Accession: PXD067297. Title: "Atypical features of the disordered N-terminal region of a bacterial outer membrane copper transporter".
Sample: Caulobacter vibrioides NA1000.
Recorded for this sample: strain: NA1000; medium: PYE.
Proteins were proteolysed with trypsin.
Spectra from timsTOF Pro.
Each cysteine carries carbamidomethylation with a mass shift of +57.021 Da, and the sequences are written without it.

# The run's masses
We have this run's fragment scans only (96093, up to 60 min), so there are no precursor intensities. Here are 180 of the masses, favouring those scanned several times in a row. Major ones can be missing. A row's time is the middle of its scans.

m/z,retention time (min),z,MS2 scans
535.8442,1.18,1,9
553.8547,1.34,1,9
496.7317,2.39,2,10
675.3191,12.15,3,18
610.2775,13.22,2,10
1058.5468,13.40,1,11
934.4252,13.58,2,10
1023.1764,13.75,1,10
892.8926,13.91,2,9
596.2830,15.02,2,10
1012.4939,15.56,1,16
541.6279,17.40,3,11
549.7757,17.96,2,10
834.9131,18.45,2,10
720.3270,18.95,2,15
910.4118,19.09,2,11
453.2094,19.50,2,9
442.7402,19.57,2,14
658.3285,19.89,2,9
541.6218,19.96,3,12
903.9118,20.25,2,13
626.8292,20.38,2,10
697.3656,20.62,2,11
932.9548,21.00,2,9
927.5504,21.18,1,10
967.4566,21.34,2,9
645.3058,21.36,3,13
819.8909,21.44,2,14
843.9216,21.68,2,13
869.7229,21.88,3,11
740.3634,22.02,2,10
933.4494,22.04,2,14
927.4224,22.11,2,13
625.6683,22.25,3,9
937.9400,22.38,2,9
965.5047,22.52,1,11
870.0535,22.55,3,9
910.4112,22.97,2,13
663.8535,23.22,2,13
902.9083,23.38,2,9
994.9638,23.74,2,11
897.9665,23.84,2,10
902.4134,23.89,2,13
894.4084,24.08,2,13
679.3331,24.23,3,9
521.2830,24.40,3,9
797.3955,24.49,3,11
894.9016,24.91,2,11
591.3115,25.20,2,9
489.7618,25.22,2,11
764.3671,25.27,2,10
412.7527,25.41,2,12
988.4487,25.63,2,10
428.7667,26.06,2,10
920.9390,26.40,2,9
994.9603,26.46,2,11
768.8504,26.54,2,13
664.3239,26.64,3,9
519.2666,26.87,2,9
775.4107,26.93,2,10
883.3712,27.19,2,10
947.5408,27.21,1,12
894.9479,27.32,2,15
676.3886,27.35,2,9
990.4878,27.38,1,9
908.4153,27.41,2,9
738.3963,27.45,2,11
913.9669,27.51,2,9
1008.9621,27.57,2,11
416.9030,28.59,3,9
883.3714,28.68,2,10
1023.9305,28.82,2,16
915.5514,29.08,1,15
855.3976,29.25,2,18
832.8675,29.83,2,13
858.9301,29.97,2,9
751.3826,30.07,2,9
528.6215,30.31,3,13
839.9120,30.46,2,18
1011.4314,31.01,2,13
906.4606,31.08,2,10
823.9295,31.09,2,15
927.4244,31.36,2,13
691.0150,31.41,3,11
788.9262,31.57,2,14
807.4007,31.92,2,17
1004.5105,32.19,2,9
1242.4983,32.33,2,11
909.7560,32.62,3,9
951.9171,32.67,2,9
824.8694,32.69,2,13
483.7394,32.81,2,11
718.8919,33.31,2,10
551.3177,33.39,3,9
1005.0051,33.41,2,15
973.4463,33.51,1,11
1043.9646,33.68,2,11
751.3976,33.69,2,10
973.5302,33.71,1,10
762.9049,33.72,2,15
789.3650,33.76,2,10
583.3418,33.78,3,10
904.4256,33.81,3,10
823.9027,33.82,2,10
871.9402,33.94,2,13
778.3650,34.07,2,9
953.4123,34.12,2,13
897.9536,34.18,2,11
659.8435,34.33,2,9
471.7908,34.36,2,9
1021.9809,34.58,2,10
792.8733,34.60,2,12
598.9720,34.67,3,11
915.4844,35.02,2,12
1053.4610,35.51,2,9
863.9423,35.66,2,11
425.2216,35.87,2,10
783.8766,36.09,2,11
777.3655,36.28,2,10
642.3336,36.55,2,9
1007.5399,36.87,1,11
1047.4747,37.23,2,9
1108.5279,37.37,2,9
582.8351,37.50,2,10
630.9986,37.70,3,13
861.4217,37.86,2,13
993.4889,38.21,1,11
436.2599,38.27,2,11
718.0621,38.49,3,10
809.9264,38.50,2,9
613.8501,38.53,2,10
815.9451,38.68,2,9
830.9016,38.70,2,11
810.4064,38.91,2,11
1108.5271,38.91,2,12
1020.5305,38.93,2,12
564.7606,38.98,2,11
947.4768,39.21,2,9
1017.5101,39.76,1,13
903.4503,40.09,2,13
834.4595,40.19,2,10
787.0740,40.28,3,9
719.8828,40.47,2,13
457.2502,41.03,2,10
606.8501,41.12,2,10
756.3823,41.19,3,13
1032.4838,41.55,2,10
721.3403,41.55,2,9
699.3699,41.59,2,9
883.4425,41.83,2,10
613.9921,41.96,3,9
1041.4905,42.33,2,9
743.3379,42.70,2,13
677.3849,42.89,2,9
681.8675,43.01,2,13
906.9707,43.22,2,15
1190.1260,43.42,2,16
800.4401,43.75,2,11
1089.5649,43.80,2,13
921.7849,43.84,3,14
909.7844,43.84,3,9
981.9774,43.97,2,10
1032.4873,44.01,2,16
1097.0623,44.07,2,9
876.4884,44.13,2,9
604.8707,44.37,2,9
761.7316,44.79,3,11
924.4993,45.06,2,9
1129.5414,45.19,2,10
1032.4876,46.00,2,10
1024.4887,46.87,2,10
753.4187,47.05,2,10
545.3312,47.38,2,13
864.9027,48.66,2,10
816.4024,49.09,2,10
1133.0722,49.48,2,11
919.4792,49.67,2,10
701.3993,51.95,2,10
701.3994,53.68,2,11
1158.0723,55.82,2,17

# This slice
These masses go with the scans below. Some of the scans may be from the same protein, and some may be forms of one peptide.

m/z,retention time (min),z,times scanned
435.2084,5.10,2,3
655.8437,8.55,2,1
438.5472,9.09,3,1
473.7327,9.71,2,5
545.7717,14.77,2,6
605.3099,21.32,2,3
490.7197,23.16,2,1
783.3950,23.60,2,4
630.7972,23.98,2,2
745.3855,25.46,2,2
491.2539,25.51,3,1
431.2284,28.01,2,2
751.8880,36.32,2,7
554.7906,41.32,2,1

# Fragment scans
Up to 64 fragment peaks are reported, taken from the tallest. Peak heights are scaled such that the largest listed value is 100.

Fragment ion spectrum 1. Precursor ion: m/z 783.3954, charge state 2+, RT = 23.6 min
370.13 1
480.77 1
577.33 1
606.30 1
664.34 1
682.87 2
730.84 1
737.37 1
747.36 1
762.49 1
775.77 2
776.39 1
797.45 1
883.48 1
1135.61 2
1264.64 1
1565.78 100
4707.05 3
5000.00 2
Assignments: [(664.34, "y_6"), (1135.61, "y_10"), (1264.64, "y_11 +E"), (1565.78, "prec")]
Possible identities:
1) SDVETTLRGPEAYK | 60%

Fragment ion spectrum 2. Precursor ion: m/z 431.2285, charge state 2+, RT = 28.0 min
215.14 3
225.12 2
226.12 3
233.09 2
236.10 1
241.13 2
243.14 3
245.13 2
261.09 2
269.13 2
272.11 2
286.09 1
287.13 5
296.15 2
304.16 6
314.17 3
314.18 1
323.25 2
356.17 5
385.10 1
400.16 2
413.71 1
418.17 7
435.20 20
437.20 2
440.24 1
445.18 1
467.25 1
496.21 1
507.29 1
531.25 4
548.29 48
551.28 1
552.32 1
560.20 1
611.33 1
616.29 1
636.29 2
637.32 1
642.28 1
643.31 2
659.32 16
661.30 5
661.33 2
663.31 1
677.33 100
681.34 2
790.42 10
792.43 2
Assignments: [(304.16, "y_2 +ER"), (435.20, "y_3 +M"), (548.29, "y_4 +L"), (677.33, "y_5 +E"), (790.42, "y_6 +L"), (314.17, "b_3 +ALE"), (287.13, "y_2-NH3"), (418.17, "y_3-NH3"), (531.25, "y_4-NH3"), (659.32, "y_5-H2O"), (296.15, "b_3-H2O"), (245.13, "internal LM"), (261.09, "internal ME")]
Possible identities:
1) ALELMER | 98%

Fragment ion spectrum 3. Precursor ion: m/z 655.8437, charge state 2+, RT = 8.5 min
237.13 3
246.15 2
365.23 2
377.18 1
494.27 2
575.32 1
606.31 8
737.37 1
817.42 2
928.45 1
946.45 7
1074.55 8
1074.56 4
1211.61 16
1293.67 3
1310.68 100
Assignments: [(575.32, "y_5"), (817.42, "y_7 +NQ"), (946.45, "y_8 +E"), (1074.55, "y_9 +K"), (1211.61, "y_10 +H"), (606.31, "y_10^2+"), (237.13, "b_2 +VH"), (365.23, "b_3 +K"), (494.27, "b_4 +E"), (928.45, "y_8-H2O"), (1310.68, "prec")]
Possible identities:
1) VHKENQSLEAR | 99%

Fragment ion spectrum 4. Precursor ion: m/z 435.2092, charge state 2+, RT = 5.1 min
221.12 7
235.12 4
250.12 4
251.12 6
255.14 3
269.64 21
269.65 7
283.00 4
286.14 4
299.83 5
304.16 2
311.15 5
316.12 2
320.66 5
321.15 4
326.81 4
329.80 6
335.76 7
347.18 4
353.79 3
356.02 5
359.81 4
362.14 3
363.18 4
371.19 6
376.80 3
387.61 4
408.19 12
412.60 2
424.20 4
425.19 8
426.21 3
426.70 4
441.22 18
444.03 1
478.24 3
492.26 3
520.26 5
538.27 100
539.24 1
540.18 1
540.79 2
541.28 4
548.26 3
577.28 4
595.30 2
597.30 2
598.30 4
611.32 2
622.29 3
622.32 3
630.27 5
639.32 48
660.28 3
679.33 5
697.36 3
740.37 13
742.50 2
Assignments: [(304.16, "y_2 +ER"), (441.22, "y_3 +H"), (538.27, "y_4 +P"), (269.64, "y_4^2+"), (639.32, "y_5 +T"), (740.37, "y_6 +T"), (424.20, "y_3-NH3"), (520.26, "y_4-H2O"), (622.29, "y_5-NH3"), (311.15, "y_5-H2O^2+"), (426.21, "prec-H2O^2+")]
Possible identities:
1) ETTPHER | 99%

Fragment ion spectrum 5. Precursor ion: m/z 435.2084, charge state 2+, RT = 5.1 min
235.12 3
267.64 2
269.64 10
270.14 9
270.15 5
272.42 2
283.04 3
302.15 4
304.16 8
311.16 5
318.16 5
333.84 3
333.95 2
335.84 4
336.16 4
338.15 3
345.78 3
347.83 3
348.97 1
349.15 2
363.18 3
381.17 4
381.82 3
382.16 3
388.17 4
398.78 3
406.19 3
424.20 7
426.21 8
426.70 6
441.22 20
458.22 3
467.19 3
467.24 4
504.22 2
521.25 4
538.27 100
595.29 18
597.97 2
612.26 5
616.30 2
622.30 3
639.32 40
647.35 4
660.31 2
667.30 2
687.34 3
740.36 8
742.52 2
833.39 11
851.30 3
Same precursor as scan 4 and at about the same time. The peaks in common include scan 4's y_2, y_3, y_4, y_4^2+, y_5 and y_6.
Assignments: [(304.16, "y_2 +ER"), (441.22, "y_3 +H"), (538.27, "y_4 +P"), (269.64, "y_4^2+"), (639.32, "y_5 +T"), (740.36, "y_6 +T"), (424.20, "y_3-NH3"), (521.25, "y_4-NH3"), (622.30, "y_5-NH3"), (311.16, "y_5-H2O^2+"), (426.21, "prec-H2O^2+"), (426.70, "prec-NH3^2+"), (235.12, "internal PH")]
Possible identities:
1) ETTPHER | 99%

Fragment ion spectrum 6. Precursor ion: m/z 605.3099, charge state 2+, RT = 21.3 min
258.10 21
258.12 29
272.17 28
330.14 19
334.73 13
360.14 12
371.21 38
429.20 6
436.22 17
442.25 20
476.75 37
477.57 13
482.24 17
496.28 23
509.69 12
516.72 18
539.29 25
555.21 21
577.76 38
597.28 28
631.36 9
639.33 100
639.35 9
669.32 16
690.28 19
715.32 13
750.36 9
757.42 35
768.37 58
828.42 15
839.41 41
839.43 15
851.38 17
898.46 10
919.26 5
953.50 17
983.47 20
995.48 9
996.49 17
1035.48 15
Assignments: [(639.33, "y_6"), (768.37, "y_7 +E"), (839.41, "y_8 +A"), (476.75, "y_9^2+ +L"), (258.12, "b_2 +AW"), (371.21, "b_3 +L"), (442.25, "b_4 +A"), (898.46, "b_9"), (1035.48, "b_10 +H"), (750.36, "y_7-H2O")]
Possible identities:
1) AWLAENAAAHR | 99%

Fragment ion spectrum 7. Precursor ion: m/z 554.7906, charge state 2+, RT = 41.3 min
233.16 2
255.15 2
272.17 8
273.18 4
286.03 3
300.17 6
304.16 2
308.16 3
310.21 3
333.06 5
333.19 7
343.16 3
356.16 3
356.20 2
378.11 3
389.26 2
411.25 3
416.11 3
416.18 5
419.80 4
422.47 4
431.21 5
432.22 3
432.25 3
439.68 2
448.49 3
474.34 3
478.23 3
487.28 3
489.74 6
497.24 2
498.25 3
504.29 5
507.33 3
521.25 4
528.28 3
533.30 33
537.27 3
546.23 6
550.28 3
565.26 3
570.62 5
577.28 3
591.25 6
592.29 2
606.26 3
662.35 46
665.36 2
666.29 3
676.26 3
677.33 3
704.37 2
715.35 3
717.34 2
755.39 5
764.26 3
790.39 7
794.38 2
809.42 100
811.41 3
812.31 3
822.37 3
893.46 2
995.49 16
Assignments: [(333.19, "y_3 +TGR"), (432.25, "y_4 +V"), (533.30, "y_5 +T"), (662.35, "y_6 +E"), (809.42, "y_7 +F"), (995.49, "y_8 +W"), (498.25, "y_8^2+"), (300.17, "b_2 +LW"), (677.33, "b_5 +FET"), (489.74, "y_8-NH3^2+"), (272.17, "a_2")]
Possible identities:
1) LWFETVTGR | 99%

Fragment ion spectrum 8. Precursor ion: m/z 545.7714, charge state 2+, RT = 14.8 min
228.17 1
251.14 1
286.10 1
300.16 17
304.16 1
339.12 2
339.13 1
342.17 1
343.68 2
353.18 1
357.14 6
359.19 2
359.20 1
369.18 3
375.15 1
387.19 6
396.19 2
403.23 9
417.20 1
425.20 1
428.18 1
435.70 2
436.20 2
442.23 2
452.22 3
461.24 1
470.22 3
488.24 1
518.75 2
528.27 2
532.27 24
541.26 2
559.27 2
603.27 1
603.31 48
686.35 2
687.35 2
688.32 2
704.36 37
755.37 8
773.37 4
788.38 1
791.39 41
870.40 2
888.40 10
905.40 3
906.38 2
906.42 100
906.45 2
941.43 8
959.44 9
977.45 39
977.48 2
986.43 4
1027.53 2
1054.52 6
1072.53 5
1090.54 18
Assignments: [(304.16, "y_2 +ER"), (403.23, "y_3 +V"), (532.27, "y_4 +E"), (603.31, "y_5 +A"), (704.36, "y_6 +T"), (791.39, "y_7 +S"), (396.19, "y_7^2+"), (906.42, "y_8 +D"), (977.45, "y_9 +A"), (300.16, "b_3 +LAD"), (387.19, "b_4 +S"), (488.24, "b_5 +T"), (559.27, "b_6 +A"), (686.35, "y_6-H2O"), (343.68, "y_6-H2O^2+"), (773.37, "y_7-H2O"), (888.40, "y_8-H2O"), (959.44, "y_9-H2O"), (369.18, "b_4-H2O"), (470.22, "b_5-H2O"), (541.26, "b_6-H2O"), (1090.54, "prec"), (375.15, "internal ADST")]
Possible identities:
1) LADSTAEVER | 99%

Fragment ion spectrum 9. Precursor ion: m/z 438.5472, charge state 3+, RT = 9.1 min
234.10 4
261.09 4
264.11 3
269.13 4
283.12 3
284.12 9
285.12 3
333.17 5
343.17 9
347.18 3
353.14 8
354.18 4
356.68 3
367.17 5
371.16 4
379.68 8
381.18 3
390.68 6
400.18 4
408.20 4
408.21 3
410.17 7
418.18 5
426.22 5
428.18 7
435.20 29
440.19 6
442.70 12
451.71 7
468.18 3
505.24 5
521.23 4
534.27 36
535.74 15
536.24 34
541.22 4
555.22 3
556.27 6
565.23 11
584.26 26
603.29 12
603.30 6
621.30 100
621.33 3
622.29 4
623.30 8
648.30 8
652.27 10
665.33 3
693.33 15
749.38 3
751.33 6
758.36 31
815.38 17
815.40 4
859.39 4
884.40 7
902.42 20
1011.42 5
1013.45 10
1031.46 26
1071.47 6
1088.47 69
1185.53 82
Assignments: [(435.20, "y_3 +MER"), (534.27, "y_4 +V"), (621.30, "y_5 +S"), (758.36, "y_6 +H"), (379.68, "y_6^2+"), (815.38, "y_7 +G"), (408.20, "y_7^2+"), (902.42, "y_8 +S"), (451.71, "y_8^2+"), (1031.46, "y_9 +E"), (1088.47, "y_10 +G"), (1185.53, "y_11 +P"), (556.27, "b_6"), (693.33, "b_7 +H"), (347.18, "b_7^2+"), (390.68, "b_8^2+ +S"), (418.18, "y_3-NH3"), (603.29, "y_5-H2O"), (884.40, "y_8-H2O"), (442.70, "y_8-H2O^2+"), (1013.45, "y_9-H2O"), (1071.47, "y_10-NH3"), (535.74, "y_10-H2O^2+"), (536.24, "y_10-NH3^2+"), (584.26, "y_11-H2O^2+"), (665.33, "a_7"), (261.09, "internal ME"), (284.12, "internal PGE"), (371.16, "internal PGES"), (428.18, "internal PGESG"), (565.23, "internal PGESGH")]
Possible identities:
1) KPGESGHSVMER | 99%

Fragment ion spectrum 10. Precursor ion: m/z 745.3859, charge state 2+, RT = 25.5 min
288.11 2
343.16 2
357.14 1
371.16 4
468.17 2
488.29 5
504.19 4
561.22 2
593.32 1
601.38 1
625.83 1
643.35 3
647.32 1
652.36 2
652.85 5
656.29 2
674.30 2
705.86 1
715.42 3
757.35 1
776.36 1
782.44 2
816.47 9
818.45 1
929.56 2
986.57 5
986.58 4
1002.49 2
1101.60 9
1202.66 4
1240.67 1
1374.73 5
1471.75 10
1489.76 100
Assignments: [(488.29, "y_4"), (601.38, "y_5 +L"), (715.42, "y_6 +N"), (816.47, "y_7 +T"), (929.56, "y_8 +L"), (986.58, "y_9 +G"), (1101.60, "y_10 +D"), (1202.66, "y_11 +T"), (652.36, "y_12^2+ +T"), (1374.73, "y_13 +A"), (288.11, "b_3 +DAT"), (504.19, "b_5 +TD"), (561.22, "b_6 +G"), (674.30, "b_7 +L"), (1002.49, "b_10 +TNL"), (593.32, "y_11-NH3^2+"), (643.35, "y_12-H2O^2+"), (371.16, "b_4-H2O"), (656.29, "b_7-H2O"), (757.35, "b_8-H2O"), (1489.76, "prec")]
Possible identities:
1) DATTDGLTNLANRK | 99%

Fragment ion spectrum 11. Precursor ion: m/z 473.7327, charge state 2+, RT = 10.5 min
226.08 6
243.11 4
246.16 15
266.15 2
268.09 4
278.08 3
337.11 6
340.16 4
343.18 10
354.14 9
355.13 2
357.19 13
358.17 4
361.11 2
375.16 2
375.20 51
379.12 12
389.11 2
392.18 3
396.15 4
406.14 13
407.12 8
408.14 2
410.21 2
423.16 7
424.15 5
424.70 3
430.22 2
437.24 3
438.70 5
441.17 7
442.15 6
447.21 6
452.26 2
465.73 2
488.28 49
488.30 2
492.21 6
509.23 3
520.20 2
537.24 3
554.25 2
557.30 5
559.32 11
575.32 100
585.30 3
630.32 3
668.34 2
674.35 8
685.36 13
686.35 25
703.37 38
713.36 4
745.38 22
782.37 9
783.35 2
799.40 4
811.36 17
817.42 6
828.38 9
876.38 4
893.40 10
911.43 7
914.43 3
Assignments: [(246.16, "y_2 +AR"), (375.20, "y_3 +E"), (488.28, "y_4 +L"), (575.32, "y_5 +S"), (703.37, "y_6 +Q"), (817.42, "y_7 +N"), (357.19, "y_3-H2O"), (358.17, "y_3-NH3"), (557.30, "y_5-H2O"), (685.36, "y_6-H2O"), (686.35, "y_6-NH3"), (343.18, "y_6-H2O^2+"), (226.08, "b_2-H2O"), (354.14, "b_3-H2O"), (355.13, "b_3-NH3"), (441.17, "b_4-H2O"), (442.15, "b_4-NH3"), (554.25, "b_5-H2O"), (243.11, "internal NQ")]
Possible identities:
1) ENQSLEAR | 99%

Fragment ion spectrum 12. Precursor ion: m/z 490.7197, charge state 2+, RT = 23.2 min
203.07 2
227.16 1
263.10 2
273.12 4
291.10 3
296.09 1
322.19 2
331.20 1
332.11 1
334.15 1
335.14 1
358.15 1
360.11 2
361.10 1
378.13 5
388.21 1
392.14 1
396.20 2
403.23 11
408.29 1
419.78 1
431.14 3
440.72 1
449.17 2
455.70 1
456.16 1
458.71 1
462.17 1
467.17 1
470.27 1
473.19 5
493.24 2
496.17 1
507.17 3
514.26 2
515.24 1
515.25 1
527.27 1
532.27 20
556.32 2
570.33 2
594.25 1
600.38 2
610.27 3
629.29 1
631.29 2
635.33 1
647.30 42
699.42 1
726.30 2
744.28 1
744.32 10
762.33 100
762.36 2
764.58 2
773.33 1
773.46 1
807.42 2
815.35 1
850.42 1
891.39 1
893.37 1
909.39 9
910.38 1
Assignments: [(403.23, "y_3 +LDR"), (532.27, "y_4 +E"), (647.30, "y_5 +D"), (762.33, "y_6 +D"), (909.39, "y_7 +F"), (449.17, "b_4"), (273.12, "y_2-NH3"), (514.26, "y_4-H2O"), (629.29, "y_5-H2O"), (744.32, "y_6-H2O"), (891.39, "y_7-H2O"), (263.10, "internal FD"), (360.11, "internal DDE"), (378.13, "internal FDD"), (507.17, "internal FDDE")]
Possible identities:
1) AFDDELDR | 99%

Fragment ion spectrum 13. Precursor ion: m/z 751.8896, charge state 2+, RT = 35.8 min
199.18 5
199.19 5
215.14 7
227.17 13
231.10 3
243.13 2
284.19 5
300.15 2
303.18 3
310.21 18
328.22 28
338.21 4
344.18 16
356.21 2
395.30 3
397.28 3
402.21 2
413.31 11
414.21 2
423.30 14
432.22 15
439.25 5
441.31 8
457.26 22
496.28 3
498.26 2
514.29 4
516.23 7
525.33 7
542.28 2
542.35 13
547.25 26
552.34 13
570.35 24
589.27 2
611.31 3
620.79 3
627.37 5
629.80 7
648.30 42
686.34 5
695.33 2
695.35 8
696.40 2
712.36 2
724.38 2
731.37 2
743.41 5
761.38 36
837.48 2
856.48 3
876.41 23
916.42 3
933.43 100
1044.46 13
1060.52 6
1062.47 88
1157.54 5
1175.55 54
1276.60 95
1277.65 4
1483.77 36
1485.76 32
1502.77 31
Assignments: [(303.18, "y_2 +QR"), (432.22, "y_3 +E"), (547.25, "y_4 +D"), (648.30, "y_5 +T"), (761.38, "y_6 +L"), (876.41, "y_7 +D"), (933.43, "y_8 +G"), (1062.47, "y_9 +E"), (1175.55, "y_10 +L"), (1276.60, "y_11 +T"), (695.35, "y_12^2+ +I"), (227.17, "b_2 +II"), (328.22, "b_3 +T"), (441.31, "b_4 +L"), (570.35, "b_5 +E"), (627.37, "b_6 +G"), (414.21, "y_3-H2O"), (1044.46, "y_9-H2O"), (1157.54, "y_10-H2O"), (629.80, "y_11-H2O^2+"), (686.34, "y_12-H2O^2+"), (310.21, "b_3-H2O"), (423.30, "b_4-H2O"), (552.34, "b_5-H2O"), (724.38, "b_7-H2O"), (199.18, "a_2"), (413.31, "a_4"), (542.35, "a_5"), (1502.77, "prec"), (215.14, "internal IT"), (243.13, "internal LE"), (300.15, "internal LEG"), (344.18, "internal TLE"), (457.26, "internal ITLE")]
Possible identities:
1) IITLEGDLTDEQR | 99%

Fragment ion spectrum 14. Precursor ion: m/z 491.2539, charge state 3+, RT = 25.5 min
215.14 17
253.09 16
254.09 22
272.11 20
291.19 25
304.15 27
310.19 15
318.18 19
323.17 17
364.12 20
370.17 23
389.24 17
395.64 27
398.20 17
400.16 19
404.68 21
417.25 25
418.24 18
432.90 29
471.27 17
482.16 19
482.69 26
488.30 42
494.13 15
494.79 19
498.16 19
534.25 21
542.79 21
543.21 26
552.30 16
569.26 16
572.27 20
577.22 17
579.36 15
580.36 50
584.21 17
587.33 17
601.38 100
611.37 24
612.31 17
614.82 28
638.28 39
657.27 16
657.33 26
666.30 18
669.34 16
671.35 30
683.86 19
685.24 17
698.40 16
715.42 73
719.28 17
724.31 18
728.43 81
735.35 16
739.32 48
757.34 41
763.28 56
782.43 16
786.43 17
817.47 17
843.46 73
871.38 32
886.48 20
Assignments: [(417.25, "y_3 +NRK"), (488.30, "y_4 +A"), (601.38, "y_5 +L"), (715.42, "y_6 +N"), (757.34, "b_8"), (871.38, "b_9 +N"), (471.27, "y_4-NH3"), (698.40, "y_6-NH3"), (543.21, "b_6-H2O"), (739.32, "b_8-H2O")]
Possible identities:
1) DATTDGLT(-h2o)NLANRK | 10%
2) DAT(-h2o)TDGLTNLANRK | 10%
3) DATT(-h2o)DGLTNLANRK | 10%
4) D(-h2o)ATTDGLTNLANRK | 5%
The peaks do not settle the modification site.

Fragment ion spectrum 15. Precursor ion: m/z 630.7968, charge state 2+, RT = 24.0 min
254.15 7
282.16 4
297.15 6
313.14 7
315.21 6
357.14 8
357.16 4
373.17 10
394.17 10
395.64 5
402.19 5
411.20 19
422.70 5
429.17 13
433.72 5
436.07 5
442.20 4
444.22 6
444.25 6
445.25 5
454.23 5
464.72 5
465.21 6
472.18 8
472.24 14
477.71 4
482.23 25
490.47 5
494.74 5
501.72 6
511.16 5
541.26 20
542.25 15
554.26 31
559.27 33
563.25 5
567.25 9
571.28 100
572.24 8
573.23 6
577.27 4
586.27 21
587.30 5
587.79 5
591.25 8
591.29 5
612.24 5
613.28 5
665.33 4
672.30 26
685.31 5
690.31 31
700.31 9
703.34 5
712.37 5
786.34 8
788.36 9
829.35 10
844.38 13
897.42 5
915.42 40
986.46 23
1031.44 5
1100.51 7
Assignments: [(571.28, "y_7"), (472.24, "b_5"), (559.27, "b_6 +S"), (690.31, "b_7 +M"), (844.38, "b_9 +PG"), (915.42, "b_10 +A"), (986.46, "b_11 +A"), (1100.51, "b_12 +N"), (554.26, "y_7-NH3"), (254.15, "b_3-H2O"), (454.23, "b_5-H2O"), (541.26, "b_6-H2O"), (672.30, "b_7-H2O"), (297.15, "internal PGAA"), (357.16, "internal MPGA"), (373.17, "internal TAAE"), (482.23, "internal PGAANA")]
Possible identities:
1) VTAAESMPGAANAA | 99%

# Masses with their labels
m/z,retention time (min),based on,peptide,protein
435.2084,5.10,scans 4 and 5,ETTPHER,OsmC-related redox protein (A0A0H3CDX4)
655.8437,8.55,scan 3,VHKENQSLEAR,dgcB
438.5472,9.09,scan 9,KPGESGHSVMER,dgcB
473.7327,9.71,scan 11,ENQSLEAR,dgcB
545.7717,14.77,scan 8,LADSTAEVER,dgcB
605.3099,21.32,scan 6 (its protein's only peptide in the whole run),AWLAENAAAHR,Acyl-CoA dehydrogenase (A0A0H3C9E8) (rests on one peptide)
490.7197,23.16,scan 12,AFDDELDR,dgcB
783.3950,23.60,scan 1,SDVETTLRGPEAYK (uncertain),"dgcB, if the peptide is right"
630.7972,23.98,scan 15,VTAAESMPGAANAA,dgcB
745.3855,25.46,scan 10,DATTDGLTNLANRK,dgcB
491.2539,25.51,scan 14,DATTDGLT(-h2o)NLANRK (only a guess),"dgcB, if the peptide is right"
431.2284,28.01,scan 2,ALELMER,dgcB
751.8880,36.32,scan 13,IITLEGDLTDEQR,OsmC-related redox protein (A0A0H3CDX4)
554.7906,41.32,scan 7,LWFETVTGR,DUF962 domain-containing protein (A0A0H3CEF9)

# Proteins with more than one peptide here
- Scans 2, 3, 8, 9, 10, 11, 12 and 15: 8 peptides of diguanylate cyclase (dgcB, A0A0H3CAN8). These scans cover residues 20-26, 148-168, 179-200, 313-324 and 340-353 of its 353 residues. Scans 1 and 14 may belong here too.
- Scans 4, 5 and 13: 2 peptides of OsmC-related redox protein (CCNA_03093, A0A0H3CDX4). These scans cover residues 89-95 and 99-111 of its 140 residues.